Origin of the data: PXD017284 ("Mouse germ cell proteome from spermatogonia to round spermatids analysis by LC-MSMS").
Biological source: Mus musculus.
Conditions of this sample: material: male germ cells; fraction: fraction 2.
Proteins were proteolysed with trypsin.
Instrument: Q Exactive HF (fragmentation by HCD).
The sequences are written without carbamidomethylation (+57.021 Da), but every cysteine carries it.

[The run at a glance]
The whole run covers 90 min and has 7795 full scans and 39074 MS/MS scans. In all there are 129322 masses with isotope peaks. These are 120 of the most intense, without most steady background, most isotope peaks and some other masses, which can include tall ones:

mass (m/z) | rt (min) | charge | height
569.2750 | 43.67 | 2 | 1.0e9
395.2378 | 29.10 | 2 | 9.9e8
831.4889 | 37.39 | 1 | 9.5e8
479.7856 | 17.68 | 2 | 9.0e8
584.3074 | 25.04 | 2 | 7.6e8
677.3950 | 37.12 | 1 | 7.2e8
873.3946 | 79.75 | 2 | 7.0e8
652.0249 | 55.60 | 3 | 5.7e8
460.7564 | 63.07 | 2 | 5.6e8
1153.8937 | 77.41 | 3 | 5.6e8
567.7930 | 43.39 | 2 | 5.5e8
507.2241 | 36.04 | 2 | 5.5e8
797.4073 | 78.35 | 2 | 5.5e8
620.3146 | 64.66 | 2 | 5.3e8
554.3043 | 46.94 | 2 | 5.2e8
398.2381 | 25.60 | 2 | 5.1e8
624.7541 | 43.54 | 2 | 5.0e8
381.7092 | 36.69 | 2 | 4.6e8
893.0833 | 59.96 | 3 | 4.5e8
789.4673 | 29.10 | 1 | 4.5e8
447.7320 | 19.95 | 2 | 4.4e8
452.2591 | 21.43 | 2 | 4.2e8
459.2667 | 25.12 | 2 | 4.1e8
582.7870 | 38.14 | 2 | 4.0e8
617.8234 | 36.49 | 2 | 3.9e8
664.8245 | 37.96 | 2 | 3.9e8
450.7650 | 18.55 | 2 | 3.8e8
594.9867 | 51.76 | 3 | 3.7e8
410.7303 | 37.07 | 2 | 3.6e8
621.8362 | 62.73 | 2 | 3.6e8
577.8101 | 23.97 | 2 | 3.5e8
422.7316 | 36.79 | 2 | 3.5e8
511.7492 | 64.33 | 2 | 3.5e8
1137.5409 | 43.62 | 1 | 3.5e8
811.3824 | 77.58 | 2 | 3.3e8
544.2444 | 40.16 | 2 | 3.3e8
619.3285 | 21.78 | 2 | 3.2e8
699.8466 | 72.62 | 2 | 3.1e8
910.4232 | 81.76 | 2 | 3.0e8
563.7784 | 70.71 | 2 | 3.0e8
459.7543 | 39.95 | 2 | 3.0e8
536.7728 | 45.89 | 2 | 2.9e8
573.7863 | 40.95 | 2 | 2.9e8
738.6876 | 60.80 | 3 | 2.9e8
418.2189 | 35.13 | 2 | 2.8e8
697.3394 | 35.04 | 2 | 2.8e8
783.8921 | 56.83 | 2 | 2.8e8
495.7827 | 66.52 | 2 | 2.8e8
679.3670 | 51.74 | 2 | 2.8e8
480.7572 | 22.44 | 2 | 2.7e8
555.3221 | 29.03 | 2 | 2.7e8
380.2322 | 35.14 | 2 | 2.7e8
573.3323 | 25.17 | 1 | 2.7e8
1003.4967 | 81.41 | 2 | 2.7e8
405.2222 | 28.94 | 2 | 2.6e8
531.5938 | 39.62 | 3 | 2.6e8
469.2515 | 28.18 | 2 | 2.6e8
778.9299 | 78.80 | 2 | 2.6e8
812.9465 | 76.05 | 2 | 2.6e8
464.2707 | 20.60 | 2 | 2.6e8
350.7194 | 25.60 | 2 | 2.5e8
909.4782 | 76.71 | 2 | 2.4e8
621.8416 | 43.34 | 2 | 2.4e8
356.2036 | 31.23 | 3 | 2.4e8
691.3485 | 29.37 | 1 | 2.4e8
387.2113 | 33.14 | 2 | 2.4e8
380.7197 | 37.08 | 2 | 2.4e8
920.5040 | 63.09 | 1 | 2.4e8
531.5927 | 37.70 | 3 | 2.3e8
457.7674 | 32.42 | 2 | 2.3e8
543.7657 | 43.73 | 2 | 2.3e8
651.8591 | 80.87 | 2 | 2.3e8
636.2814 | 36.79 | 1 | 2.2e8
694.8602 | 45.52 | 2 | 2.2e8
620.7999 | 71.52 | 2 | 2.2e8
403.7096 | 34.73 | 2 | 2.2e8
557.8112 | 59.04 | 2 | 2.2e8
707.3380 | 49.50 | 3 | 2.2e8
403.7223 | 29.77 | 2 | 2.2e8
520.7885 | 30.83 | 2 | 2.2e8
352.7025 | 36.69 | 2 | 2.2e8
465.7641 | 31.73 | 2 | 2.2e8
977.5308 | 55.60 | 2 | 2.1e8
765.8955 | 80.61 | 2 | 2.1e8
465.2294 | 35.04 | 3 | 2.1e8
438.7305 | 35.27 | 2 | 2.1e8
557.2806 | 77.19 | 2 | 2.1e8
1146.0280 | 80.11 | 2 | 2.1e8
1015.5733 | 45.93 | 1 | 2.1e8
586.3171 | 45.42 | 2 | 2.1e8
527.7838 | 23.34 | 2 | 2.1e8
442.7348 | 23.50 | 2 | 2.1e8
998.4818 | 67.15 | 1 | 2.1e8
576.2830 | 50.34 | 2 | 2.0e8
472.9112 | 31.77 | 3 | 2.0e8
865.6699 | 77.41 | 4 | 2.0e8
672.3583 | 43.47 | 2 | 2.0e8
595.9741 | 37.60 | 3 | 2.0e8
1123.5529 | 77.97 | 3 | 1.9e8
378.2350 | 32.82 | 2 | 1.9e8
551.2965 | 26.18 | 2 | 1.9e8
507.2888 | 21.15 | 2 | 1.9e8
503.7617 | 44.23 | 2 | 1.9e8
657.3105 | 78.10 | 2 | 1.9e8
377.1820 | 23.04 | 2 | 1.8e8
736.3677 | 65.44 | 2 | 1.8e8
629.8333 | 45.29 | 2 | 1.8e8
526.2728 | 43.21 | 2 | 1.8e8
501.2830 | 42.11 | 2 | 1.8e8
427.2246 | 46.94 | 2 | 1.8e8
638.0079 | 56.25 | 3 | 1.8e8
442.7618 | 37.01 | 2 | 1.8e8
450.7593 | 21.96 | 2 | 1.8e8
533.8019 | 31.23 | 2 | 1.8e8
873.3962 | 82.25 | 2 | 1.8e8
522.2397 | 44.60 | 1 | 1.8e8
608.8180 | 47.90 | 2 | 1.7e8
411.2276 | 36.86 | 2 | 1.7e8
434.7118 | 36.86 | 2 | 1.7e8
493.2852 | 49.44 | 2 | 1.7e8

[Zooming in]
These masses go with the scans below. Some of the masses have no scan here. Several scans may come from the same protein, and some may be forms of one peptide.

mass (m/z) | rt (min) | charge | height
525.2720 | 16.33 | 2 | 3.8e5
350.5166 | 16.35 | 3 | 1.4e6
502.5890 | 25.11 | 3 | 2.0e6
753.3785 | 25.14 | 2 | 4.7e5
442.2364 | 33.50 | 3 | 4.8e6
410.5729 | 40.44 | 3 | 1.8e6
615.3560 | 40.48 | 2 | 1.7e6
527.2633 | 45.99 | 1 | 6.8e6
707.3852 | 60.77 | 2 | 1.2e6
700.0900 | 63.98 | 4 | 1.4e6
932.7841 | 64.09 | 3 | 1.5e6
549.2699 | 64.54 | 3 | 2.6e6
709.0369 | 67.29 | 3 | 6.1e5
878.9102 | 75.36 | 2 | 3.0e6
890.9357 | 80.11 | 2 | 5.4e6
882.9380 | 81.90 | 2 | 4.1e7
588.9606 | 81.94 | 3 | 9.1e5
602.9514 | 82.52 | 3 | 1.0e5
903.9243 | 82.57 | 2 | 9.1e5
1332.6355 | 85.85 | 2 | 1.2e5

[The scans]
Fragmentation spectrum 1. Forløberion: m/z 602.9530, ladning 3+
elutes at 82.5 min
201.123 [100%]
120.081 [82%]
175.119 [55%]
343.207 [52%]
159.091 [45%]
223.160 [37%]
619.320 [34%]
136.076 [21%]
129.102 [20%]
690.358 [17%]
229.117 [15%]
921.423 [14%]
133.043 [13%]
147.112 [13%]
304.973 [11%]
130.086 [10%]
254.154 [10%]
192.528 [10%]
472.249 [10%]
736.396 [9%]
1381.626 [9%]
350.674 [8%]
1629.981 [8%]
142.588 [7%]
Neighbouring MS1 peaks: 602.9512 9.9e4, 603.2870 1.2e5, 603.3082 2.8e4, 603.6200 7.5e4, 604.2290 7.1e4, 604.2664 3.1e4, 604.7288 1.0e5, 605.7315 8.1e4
Identified fragments:
| m/z | ion |
|---|---|
| 175.119 | y1 |
| 343.207 | y3 |
| 472.249 | y4 |
| 619.320 | y5 |
| 690.358 | y6 |
| 921.423 | y8 |
| 229.117 | b2 |
| 201.123 | a2 |
| 120.081 | F immonium |
| 133.043 | C(cam) immonium |
| 159.091 | W immonium |
Match: DLETQLWACAFEPAR, 99%
From: Leucine-rich repeat and WD repeat-containing protein 1 (LRWD1, Q8BUI3)

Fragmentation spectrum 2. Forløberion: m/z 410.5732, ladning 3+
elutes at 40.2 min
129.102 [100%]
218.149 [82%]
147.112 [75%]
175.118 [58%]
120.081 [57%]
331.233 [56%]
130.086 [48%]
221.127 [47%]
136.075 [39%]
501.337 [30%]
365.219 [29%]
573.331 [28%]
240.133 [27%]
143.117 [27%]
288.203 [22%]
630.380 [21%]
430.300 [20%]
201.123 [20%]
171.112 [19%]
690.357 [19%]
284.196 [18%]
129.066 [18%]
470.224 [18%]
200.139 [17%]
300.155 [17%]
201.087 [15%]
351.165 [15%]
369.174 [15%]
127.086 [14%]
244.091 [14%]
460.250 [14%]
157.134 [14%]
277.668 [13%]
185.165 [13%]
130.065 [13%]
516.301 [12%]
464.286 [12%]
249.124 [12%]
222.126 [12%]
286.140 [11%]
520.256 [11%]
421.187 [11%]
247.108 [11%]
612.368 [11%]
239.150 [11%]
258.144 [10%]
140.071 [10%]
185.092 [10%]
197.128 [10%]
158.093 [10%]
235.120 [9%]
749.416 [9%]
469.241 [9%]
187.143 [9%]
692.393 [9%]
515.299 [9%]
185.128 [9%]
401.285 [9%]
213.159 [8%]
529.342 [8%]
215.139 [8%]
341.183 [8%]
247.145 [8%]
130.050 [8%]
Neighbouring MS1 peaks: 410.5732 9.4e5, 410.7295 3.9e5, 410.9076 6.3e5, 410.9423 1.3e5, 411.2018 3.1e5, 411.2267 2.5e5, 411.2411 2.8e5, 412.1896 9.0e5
Identified fragments:
| m/z | ion |
|---|---|
| 147.112 | y1 |
| 218.149 | y2 |
| 331.233 | y3 |
| 430.300 | y4 |
| 501.337 | y5 |
| 630.380 | y6 |
| 129.102 | y1-H2O |
| 130.086 | y1-NH3 |
| 200.139 | y2-H2O |
| 201.123 | y2-NH3 |
| 612.368 | y6-H2O |
| 239.150 | b2-H2O |
| 240.133 | b2-NH3 |
| 120.081 | b2-H2O^2 |
| 369.174 | b3-NH3 |
| 185.092 | b3-NH3^2 |
| 469.241 | b4-H2O |
| 470.224 | b4-NH3 |
| 235.120 | b4-H2O^2 |
| 284.196 | int. AVL |
| 300.155 | int. EAV |
Match: QKETLEAVLAK, 99%
From: L-fucose kinase (Fcsk, Q7TMC8)

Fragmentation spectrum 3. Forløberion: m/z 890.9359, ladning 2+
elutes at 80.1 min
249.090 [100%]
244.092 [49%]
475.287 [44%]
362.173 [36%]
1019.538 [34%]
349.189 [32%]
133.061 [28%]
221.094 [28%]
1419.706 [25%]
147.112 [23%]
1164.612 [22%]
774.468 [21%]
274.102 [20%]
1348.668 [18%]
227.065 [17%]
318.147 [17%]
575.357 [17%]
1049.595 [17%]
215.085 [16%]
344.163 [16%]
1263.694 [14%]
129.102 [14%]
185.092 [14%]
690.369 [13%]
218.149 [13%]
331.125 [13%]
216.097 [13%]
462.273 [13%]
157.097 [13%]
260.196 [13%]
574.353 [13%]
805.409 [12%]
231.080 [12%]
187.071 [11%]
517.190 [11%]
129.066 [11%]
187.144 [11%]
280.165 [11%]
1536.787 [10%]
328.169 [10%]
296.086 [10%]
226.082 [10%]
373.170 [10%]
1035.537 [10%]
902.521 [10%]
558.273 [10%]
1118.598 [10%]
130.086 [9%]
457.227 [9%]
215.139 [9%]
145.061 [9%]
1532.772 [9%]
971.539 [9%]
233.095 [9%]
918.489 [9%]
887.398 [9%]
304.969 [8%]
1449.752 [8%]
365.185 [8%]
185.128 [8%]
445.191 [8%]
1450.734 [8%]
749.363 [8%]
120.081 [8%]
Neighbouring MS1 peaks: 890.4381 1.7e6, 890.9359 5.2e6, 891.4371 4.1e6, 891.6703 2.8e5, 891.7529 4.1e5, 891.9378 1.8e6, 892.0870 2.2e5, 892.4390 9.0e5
Identified fragments:
| m/z | ion |
|---|---|
| 147.112 | y1 |
| 218.149 | y2 |
| 349.189 | y3 |
| 462.273 | y4 |
| 575.357 | y5 |
| 805.409 | y7 |
| 918.489 | y8 |
| 1019.538 | y9 |
| 1348.668 | y12 |
| 1419.706 | y13 |
| 1532.772 | y14 |
| 249.090 | b2 |
| 362.173 | b3 |
| 129.102 | y1-H2O |
| 130.086 | y1-NH3 |
| 185.092 | b2-CH4SO |
| 231.080 | b2-H2O |
| 344.163 | b3-H2O |
| 221.094 | a2 |
| 445.191 | int. TLDD |
| 457.227 | int. LDDL |
Match: M(ox)TLADDVTLDDLIMAK, 99%
From: 26S proteasome regulatory subunit 4 (Psmc1, P62192)

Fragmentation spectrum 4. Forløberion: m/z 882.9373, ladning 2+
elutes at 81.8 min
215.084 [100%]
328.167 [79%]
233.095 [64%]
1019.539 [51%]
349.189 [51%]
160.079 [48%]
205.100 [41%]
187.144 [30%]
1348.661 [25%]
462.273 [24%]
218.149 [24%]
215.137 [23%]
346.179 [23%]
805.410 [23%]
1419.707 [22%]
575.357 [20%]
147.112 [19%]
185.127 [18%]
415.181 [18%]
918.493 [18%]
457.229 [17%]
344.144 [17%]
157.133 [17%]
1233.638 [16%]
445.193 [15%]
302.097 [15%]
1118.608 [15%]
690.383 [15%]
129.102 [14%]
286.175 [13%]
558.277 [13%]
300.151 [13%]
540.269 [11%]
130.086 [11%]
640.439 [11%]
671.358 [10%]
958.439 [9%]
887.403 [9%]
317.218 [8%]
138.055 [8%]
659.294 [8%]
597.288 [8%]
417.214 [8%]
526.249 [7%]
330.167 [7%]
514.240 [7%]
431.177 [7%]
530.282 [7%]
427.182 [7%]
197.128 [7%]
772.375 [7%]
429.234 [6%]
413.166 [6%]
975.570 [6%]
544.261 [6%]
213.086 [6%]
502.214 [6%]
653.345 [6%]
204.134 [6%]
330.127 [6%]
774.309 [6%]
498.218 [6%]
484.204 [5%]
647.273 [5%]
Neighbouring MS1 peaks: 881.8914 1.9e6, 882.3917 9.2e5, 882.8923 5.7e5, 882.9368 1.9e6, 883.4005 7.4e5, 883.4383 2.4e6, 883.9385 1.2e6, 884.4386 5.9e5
Against scan 3, this peptide measures about 16.00 Da lighter. Recurring here: that scan's y3, y4, y5, y7, y8, y9, y12 and y13. Moved by the same mass: that scan's b2 to 233.095, b3 to 346.179.
Identified fragments:
| m/z | ion |
|---|---|
| 147.112 | y1 |
| 218.149 | y2 |
| 349.189 | y3 |
| 462.273 | y4 |
| 575.357 | y5 |
| 690.383 | y6 |
| 805.410 | y7 |
| 918.493 | y8 |
| 1019.539 | y9 |
| 1118.608 | y10 |
| 1233.638 | y11 |
| 1348.661 | y12 |
| 1419.707 | y13 |
| 233.095 | b2 |
| 346.179 | b3 |
| 417.214 | b4 |
| 647.273 | b6 |
| 129.102 | y1-H2O |
| 130.086 | y1-NH3 |
| 215.084 | b2-H2O |
| 328.167 | b3-H2O |
| 205.100 | a2 |
| 157.133 | int. LA-CO |
| 185.127 | int. LA |
| 187.144 | int. TL-CO |
| 197.128 | int. TL-H2O |
| 215.137 | int. TL |
| 286.175 | int. TLA |
| 302.097 | int. ADD |
| 330.127 | int. DDV |
| 330.167 | int. TLD |
| 344.144 | int. LDD |
| 415.181 | int. LADD |
| 429.234 | int. DVTL |
| 431.177 | int. DDVT |
| 445.193 | int. TLDD |
| 457.229 | int. LDDL |
Match: MTLADDVTLDDLIMAK, 99%
From: 26S proteasome regulatory subunit 4 (Psmc1, P62192)

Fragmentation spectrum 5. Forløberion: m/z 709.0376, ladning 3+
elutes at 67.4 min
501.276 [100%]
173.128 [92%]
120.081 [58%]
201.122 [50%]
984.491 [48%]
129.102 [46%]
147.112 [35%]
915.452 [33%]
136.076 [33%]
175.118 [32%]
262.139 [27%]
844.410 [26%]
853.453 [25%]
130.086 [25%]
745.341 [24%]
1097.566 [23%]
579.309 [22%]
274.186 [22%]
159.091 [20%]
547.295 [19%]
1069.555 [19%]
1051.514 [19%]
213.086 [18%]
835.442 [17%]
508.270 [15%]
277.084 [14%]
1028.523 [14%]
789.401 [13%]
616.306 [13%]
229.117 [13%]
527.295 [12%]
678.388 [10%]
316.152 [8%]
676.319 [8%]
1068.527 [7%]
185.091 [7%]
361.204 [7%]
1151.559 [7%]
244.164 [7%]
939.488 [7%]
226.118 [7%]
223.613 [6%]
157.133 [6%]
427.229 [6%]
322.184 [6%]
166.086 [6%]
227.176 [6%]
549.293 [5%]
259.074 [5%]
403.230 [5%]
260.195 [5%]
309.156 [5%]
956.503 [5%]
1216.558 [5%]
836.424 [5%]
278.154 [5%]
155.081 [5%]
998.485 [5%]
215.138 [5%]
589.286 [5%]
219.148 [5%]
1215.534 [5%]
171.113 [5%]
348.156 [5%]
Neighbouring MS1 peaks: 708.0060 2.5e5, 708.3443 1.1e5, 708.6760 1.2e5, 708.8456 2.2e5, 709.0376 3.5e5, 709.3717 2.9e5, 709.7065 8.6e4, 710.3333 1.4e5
Identified fragments:
| m/z | ion |
|---|---|
| 175.118 | y1 |
| 501.276 | y4 |
| 616.306 | y5 |
| 745.341 | y6 |
| 844.410 | y7 |
| 915.452 | y8 |
| 1028.523 | y9 |
| 527.295 | b4 |
| 853.453 | b8 |
| 427.229 | b8^2 |
| 984.491 | b9 |
| 1097.566 | b10 |
| 549.293 | b10^2 |
| 835.442 | b8-H2O |
| 836.424 | b8-NH3 |
| 226.118 | int. PAG |
Match: REQIPAGTMLLAVEDPQTR, 99%
From: L-fucose kinase (Fcsk, Q7TMC8)

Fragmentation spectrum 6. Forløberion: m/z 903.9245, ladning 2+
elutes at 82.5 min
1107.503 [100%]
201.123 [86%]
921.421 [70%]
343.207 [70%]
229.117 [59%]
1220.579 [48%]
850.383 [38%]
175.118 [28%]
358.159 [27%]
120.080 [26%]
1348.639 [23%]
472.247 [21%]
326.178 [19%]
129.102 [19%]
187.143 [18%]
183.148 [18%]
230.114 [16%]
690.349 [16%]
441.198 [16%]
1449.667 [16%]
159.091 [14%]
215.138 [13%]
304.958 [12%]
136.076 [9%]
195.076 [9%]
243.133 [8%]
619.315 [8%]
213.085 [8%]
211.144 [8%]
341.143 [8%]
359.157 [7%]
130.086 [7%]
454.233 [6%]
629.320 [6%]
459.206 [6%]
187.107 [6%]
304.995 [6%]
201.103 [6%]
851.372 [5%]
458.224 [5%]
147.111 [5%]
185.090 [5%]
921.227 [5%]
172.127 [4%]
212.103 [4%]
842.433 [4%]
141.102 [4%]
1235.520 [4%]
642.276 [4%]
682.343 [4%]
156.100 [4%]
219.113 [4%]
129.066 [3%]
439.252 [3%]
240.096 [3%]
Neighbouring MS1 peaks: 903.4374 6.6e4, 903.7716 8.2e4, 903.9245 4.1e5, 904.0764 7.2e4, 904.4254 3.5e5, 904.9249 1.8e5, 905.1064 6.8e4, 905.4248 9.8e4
The same neutral mass as scan 1, in a different charge state and at about the same time. Recurring here: scan 1's b2, y1, y3, y4, y5, y6 and y8.
Identified fragments:
| m/z | ion |
|---|---|
| 175.118 | y1 |
| 343.207 | y3 |
| 472.247 | y4 |
| 619.315 | y5 |
| 690.349 | y6 |
| 850.383 | y7 |
| 921.421 | y8 |
| 1107.503 | y9 |
| 1220.579 | y10 |
| 1348.639 | y11 |
| 229.117 | b2 |
| 358.159 | b3 |
| 459.206 | b4 |
| 326.178 | y3-NH3 |
| 454.233 | y4-H2O |
| 441.198 | b4-H2O |
| 682.343 | b6-H2O |
| 201.123 | a2 |
| 212.103 | int. TQ-H2O |
| 215.138 | int. LE-CO |
| 219.113 | int. AF |
| 230.114 | int. TQ |
| 243.133 | int. LE |
| 341.143 | int. ETQ-H2O |
| 359.157 | int. ETQ |
| 120.080 | F immonium |
| 159.091 | W immonium |
Match: DLETQLWACAFEPAR, 99%
From: Leucine-rich repeat and WD repeat-containing protein 1 (LRWD1, Q8BUI3)

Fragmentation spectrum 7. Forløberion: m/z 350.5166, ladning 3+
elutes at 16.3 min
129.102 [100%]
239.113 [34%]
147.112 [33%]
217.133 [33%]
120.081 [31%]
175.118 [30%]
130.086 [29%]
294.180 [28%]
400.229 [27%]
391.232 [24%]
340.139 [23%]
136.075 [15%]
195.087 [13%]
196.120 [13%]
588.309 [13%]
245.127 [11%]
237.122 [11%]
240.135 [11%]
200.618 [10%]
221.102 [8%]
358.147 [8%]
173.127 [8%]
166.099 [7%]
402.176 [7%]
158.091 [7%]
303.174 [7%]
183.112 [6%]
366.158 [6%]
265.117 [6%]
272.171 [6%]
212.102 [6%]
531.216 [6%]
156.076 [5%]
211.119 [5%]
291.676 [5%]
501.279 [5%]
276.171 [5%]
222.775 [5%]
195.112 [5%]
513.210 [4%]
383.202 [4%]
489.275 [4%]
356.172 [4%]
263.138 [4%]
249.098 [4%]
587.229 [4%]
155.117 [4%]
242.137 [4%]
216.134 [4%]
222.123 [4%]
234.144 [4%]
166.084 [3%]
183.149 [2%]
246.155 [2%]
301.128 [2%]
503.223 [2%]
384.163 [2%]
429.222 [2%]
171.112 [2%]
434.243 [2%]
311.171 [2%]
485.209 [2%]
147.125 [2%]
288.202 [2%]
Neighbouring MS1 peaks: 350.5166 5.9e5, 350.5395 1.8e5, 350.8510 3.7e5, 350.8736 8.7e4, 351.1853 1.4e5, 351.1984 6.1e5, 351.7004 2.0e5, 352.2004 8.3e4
Identified fragments:
| m/z | ion |
|---|---|
| 147.112 | y1 |
| 294.180 | y2 |
| 391.232 | y3 |
| 196.120 | y3^2 |
| 239.113 | b2 |
| 402.176 | b3 |
| 531.216 | b4 |
| 129.102 | y1-H2O |
| 130.086 | y1-NH3 |
| 276.171 | y2-H2O |
| 221.102 | b2-H2O |
| 384.163 | b3-H2O |
| 513.210 | b4-H2O |
| 211.119 | a2 |
| 503.223 | a4 |
| 120.081 | F immonium |
| 136.075 | Y immonium |
Match: HTYEKPFK, 99%
From: Transcriptional repressor CTCFL (Ctcfl, A2APF3)

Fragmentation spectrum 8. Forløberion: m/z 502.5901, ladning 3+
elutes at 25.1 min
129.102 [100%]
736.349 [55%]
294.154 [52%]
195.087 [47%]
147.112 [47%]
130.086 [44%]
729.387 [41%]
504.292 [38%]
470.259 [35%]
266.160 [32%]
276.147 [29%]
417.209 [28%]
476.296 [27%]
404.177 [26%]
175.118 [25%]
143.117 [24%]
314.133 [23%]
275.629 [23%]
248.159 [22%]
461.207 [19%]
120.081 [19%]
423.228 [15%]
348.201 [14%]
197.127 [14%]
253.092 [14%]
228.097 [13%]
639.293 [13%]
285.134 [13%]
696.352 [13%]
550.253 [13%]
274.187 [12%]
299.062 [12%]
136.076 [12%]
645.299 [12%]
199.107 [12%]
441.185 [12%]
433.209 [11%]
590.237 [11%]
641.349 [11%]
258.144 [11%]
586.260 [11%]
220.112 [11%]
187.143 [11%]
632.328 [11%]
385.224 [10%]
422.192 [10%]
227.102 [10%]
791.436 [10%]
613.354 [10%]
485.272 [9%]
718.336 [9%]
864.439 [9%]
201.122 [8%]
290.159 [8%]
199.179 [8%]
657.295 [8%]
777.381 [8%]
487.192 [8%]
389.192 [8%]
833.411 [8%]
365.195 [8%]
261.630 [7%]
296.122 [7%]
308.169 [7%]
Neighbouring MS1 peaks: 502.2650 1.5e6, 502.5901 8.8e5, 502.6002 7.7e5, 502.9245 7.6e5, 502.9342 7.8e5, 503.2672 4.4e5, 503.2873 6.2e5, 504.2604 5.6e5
Identified fragments:
| m/z | ion |
|---|---|
| 175.118 | y1 |
| 632.328 | y5 |
| 729.387 | y6 |
| 365.195 | y6^2 |
| 285.134 | b2 |
| 422.192 | b3 |
| 550.253 | b4 |
| 275.629 | b4^2 |
| 777.381 | b6 |
| 389.192 | b6^2 |
| 404.177 | b3-H2O |
| 120.081 | F immonium |
Match: HFHQLNPEVTQR, 99%
From: Polyamine-modulated factor 1 (Pmf1, Q9CPV5)

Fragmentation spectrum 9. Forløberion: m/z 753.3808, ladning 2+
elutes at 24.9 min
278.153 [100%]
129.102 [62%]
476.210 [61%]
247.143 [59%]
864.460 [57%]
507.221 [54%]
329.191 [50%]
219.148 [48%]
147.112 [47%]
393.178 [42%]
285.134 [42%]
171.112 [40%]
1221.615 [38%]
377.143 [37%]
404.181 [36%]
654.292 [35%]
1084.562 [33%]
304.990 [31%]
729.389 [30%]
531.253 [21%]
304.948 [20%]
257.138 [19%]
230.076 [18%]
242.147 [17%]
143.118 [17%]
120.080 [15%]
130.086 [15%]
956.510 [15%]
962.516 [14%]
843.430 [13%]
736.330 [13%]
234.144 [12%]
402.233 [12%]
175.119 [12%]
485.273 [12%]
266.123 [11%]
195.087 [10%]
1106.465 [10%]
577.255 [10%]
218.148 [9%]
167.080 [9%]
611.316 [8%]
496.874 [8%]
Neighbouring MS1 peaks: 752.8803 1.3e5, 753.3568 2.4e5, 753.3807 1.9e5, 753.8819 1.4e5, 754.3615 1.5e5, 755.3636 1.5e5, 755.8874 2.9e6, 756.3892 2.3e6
Same neutral mass as scan 8, at another charge and at about the same time. The peaks in common include scan 8's b2, y1 and y6.
Identified fragments:
| m/z | ion |
|---|---|
| 175.119 | y1 |
| 729.389 | y6 |
| 843.430 | y7 |
| 956.510 | y8 |
| 1084.562 | y9 |
| 1221.615 | y10 |
| 611.316 | y10^2 |
| 285.134 | b2 |
| 404.181 | b3-H2O |
| 257.138 | a2 |
| 120.080 | F immonium |
Match: HFHQLNPEVTQR, 99%
From: Polyamine-modulated factor 1 (Pmf1, Q9CPV5)

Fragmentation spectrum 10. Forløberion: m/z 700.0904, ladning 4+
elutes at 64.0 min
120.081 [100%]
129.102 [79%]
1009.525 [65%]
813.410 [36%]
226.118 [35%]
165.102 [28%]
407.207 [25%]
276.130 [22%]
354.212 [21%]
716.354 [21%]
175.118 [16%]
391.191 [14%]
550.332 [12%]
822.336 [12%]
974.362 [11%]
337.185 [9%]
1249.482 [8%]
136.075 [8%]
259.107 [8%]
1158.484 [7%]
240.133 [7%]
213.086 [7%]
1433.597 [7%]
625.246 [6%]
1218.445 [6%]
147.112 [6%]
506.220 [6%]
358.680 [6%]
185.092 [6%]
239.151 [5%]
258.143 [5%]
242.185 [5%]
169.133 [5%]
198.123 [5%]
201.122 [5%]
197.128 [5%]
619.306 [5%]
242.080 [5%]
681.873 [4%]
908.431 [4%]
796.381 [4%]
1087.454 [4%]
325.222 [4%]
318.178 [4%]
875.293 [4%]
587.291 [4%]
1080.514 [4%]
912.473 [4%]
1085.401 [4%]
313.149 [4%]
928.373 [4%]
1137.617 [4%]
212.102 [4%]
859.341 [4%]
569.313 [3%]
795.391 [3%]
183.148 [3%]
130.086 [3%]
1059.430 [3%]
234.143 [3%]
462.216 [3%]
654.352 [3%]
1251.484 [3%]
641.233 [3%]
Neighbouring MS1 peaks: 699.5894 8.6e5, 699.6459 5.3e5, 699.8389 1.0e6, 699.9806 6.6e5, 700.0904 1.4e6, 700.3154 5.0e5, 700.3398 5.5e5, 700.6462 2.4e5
Identified fragments:
| m/z | ion |
|---|---|
| 175.118 | y1 |
| 391.191 | y3 |
| 506.220 | y4 |
| 619.306 | y5 |
| 716.354 | y6 |
| 358.680 | y6^2 |
| 813.410 | y7 |
| 407.207 | y7^2 |
| 912.473 | y8 |
| 1009.525 | y9 |
| 1137.617 | y10 |
| 569.313 | y10^2 |
| 681.873 | y12^2 |
| 276.130 | b2 |
| 1249.482 | b10 |
| 625.246 | b10^2 |
| 1433.597 | b12 |
| 795.391 | y7-H2O |
| 796.381 | y7-NH3 |
| 259.107 | b2-NH3 |
| 1080.514 | b19-NH3^2 |
| 169.133 | int. PV-CO |
| 197.128 | int. PV |
| 198.123 | int. PQ-CO |
| 226.118 | int. PQ |
| 325.222 | int. KPV |
| 354.212 | int. PQK |
| 550.332 | int. PQKPV |
| 120.081 | F immonium |
Match: FQVEDHCFADLAPQKPVPPLDTDR picked at isotope +2, 99%
From: DNA polymerase delta subunit 2 (Pold2, O35654)

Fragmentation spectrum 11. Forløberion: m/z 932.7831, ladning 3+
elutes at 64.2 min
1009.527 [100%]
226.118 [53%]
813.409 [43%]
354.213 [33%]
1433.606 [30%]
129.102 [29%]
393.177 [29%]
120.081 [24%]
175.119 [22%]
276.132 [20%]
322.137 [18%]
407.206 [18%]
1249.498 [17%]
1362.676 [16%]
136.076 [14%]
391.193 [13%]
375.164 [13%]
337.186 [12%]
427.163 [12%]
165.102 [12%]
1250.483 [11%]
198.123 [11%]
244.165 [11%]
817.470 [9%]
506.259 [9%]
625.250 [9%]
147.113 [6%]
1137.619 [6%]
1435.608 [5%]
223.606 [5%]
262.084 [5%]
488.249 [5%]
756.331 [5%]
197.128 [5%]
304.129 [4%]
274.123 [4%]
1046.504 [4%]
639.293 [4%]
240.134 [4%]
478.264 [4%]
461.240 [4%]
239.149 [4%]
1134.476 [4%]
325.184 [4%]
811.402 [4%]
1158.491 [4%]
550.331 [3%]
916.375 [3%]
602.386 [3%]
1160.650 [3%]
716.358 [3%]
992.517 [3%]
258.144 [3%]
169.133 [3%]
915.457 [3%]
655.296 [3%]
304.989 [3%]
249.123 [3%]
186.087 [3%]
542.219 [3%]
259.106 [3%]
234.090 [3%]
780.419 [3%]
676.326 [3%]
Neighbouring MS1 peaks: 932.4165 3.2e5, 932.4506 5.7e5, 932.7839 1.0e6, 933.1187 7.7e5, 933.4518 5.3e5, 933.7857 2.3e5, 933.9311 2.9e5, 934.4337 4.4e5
Identified fragments:
| m/z | ion |
|---|---|
| 175.119 | y1 |
| 391.193 | y3 |
| 716.358 | y6 |
| 813.409 | y7 |
| 407.206 | y7^2 |
| 1009.527 | y9 |
| 1137.619 | y10 |
| 276.132 | b2 |
| 756.331 | b6 |
| 916.375 | b7 |
| 1134.476 | b9 |
| 1249.498 | b10 |
| 625.250 | b10^2 |
| 1433.606 | b12 |
| 992.517 | y9-NH3 |
| 259.106 | b2-NH3 |
| 169.133 | int. PV-CO |
| 197.128 | int. PV |
| 198.123 | int. PQ-CO |
| 226.118 | int. PQ |
| 354.213 | int. PQK |
| 550.331 | int. PQKPV |
| 639.293 | int. PPLDTD |
| 120.081 | F immonium |
Match: FQVEDHCFADLAPQKPVPPLDTDR picked at isotope +1, 99%
From: DNA polymerase delta subunit 2 (Pold2, O35654)

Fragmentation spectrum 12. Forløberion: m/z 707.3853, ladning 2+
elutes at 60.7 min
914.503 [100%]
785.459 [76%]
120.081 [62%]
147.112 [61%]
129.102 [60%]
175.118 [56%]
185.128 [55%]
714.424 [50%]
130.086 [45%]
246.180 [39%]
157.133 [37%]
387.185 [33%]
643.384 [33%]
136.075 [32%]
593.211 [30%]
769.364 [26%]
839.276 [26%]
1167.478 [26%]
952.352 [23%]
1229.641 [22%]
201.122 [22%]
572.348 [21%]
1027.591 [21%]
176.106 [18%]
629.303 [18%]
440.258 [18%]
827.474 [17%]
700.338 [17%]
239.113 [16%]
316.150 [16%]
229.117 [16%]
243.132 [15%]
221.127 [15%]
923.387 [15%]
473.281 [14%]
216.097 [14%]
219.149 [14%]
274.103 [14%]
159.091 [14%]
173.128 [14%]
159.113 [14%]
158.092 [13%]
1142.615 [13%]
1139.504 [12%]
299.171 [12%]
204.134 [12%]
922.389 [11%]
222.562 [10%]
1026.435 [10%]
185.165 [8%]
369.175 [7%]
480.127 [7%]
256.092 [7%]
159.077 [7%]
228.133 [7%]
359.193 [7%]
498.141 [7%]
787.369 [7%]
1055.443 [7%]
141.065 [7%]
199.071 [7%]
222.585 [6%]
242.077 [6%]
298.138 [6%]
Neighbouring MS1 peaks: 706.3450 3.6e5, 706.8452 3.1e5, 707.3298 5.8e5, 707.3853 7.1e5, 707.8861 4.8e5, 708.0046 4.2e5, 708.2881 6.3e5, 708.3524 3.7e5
Identified fragments:
| m/z | ion |
|---|---|
| 175.118 | y1 |
| 473.281 | y4 |
| 572.348 | y5 |
| 643.384 | y6 |
| 714.424 | y7 |
| 785.459 | y8 |
| 914.503 | y9 |
| 1027.591 | y10 |
| 1142.615 | y11 |
| 1229.641 | y12 |
| 185.128 | b2 |
| 387.185 | b4 |
| 158.092 | y1-NH3 |
| 369.175 | b4-H2O |
| 157.133 | a2 |
| 359.193 | a4 |
| 141.065 | int. AS-H2O |
| 159.077 | int. AS |
| 201.122 | int. DI-CO |
| 228.133 | int. VQ |
| 229.117 | int. DI |
| 243.132 | int. IE |
| 256.092 | int. ASD-H2O |
| 274.103 | int. ASD |
| 298.138 | int. SDI-H2O |
| 299.171 | int. AVQ |
| 316.150 | int. SDI |
Match: LASDIEAAAVQAVR, 99%
From: GDH/6PGL endoplasmic bifunctional protein (H6pd, Q8CFX1)

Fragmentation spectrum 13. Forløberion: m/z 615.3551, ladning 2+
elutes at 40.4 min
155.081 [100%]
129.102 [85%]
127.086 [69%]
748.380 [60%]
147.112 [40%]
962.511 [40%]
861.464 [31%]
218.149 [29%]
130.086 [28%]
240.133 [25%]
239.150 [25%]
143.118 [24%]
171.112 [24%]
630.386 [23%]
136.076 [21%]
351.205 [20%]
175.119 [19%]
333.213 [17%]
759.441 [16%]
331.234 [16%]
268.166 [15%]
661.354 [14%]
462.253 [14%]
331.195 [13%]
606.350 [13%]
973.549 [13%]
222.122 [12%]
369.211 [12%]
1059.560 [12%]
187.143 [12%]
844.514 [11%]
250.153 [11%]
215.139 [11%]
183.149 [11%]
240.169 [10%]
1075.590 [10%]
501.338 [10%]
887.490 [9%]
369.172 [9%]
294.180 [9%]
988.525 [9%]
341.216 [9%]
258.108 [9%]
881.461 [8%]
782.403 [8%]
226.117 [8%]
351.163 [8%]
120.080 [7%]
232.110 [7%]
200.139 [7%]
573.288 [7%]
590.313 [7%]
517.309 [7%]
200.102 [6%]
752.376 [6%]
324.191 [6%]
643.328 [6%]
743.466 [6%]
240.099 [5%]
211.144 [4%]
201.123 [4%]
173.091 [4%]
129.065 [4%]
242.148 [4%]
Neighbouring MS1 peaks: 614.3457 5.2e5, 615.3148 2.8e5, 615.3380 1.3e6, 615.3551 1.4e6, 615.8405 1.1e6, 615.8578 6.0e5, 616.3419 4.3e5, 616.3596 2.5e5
Same neutral mass as scan 2, in a different charge state and at about the same time. Shared peaks include that scan's y1, y2, y3, y5 and y6.
Identified fragments:
| m/z | ion |
|---|---|
| 147.112 | y1 |
| 218.149 | y2 |
| 331.234 | y3 |
| 501.338 | y5 |
| 630.386 | y6 |
| 743.466 | y7 |
| 844.514 | y8 |
| 973.549 | y9 |
| 129.102 | y1-H2O |
| 130.086 | y1-NH3 |
| 200.139 | y2-H2O |
| 201.123 | y2-NH3 |
| 239.150 | b2-H2O |
| 240.133 | b2-NH3 |
| 369.172 | b3-NH3 |
| 782.403 | b7-H2O |
| 881.461 | b8-H2O |
| 606.350 | precursor-H2O^2 |
Match: QKETLEAVLAK, 99%
From: L-fucose kinase (Fcsk, Q7TMC8)

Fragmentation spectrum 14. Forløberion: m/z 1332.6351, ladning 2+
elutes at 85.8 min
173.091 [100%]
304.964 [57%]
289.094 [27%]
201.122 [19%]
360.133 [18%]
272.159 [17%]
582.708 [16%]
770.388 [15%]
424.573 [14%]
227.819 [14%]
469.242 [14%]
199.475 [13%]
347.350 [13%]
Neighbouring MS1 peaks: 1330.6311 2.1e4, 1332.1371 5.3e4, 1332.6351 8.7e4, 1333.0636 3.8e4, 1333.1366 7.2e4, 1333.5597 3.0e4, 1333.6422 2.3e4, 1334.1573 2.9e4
Identified fragments:
| m/z | ion |
|---|---|
| 173.091 | y2 |
| 201.122 | b2 |
| 272.159 | b3 |
| 770.388 | b7 |
| 289.094 | int. CQ |
| 360.133 | int. ACQ |
Match: SLACQPISFAGFGAEQEDLEGLGLGP picked at isotope +1, 60%
From: DNA polymerase delta subunit 2 (Pold2, O35654), if the peptide is right

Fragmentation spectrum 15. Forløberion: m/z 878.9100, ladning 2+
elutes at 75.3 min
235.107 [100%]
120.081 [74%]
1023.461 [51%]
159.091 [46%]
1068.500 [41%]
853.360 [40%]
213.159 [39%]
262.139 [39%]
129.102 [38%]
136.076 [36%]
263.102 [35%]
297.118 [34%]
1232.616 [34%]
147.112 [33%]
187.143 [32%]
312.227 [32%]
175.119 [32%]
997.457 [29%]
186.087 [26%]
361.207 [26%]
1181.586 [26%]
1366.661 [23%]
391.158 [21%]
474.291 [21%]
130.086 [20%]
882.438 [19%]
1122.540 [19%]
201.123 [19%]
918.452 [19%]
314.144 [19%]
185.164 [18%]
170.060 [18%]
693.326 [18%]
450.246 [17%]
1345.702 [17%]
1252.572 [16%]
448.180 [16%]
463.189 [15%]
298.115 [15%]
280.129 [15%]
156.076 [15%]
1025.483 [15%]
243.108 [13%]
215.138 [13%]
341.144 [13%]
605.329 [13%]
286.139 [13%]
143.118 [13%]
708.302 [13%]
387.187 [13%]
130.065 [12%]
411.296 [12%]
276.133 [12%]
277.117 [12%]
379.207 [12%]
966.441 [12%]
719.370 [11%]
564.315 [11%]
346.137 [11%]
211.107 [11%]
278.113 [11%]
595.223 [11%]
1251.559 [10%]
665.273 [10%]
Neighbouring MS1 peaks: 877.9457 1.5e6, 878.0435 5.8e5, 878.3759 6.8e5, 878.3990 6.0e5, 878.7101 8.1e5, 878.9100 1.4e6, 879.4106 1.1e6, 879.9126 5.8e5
Identified fragments:
| m/z | ion |
|---|---|
| 147.112 | y1 |
| 262.139 | y2 |
| 361.207 | y3 |
| 474.291 | y4 |
| 605.329 | y5 |
| 719.370 | y6 |
| 882.438 | y7 |
| 997.457 | y8 |
| 1068.500 | y9 |
| 1181.586 | y10 |
| 1366.661 | y12 |
| 263.102 | b2 |
| 391.158 | b3 |
| 448.180 | b4 |
| 129.102 | y1-H2O |
| 130.086 | y1-NH3 |
| 235.107 | a2 |
| 314.144 | int. QGQ |
| 120.081 | F immonium |
| 136.076 | Y immonium |
Match: DFQGQLADYNMLVDK, 99%
From: Intraflagellar transport protein 74 homolog (Ift74, Q8BKE9)

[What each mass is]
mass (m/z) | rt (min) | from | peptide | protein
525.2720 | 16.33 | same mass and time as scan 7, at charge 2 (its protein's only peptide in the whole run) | HTYEKPFK | Ctcfl (rests on one peptide)
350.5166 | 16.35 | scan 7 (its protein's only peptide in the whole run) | HTYEKPFK | Ctcfl (rests on one peptide)
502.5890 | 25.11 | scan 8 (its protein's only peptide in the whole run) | HFHQLNPEVTQR | Pmf1 (rests on one peptide)
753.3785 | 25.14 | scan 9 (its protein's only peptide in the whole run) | HFHQLNPEVTQR | Pmf1 (rests on one peptide)
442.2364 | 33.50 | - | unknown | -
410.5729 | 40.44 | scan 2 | QKETLEAVLAK | Fcsk
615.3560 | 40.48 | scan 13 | QKETLEAVLAK | Fcsk
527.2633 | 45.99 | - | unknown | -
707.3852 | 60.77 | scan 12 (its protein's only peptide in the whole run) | LASDIEAAAVQAVR | H6pd (rests on one peptide)
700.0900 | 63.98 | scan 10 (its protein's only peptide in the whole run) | FQVEDHCFADLAPQKPVPPLDTDR picked at isotope +2 | Pold2 (rests on one peptide)
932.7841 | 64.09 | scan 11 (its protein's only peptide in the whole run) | FQVEDHCFADLAPQKPVPPLDTDR picked at isotope +1 | Pold2 (rests on one peptide)
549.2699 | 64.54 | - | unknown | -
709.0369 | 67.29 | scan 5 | REQIPAGTMLLAVEDPQTR | Fcsk
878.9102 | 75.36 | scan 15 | DFQGQLADYNMLVDK | Ift74
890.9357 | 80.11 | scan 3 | M(ox)TLADDVTLDDLIMAK | Psmc1
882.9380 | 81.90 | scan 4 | MTLADDVTLDDLIMAK | Psmc1
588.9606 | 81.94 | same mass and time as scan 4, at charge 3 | MTLADDVTLDDLIMAK | Psmc1
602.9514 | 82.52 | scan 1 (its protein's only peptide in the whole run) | DLETQLWACAFEPAR | LRWD1 (rests on one peptide)
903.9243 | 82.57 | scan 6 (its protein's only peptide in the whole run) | DLETQLWACAFEPAR | LRWD1 (rests on one peptide)
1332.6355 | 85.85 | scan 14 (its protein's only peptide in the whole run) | SLACQPISFAGFGAEQEDLEGLGLGP picked at isotope +1 (uncertain) | Pold2, if the peptide is right (rests on one peptide)

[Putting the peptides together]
- Scans 2, 5 and 13: 2 peptides of L-fucose kinase (Fcsk, Q7TMC8). These scans cover residues 35-53 and 1039-1049 of its 1090 residues.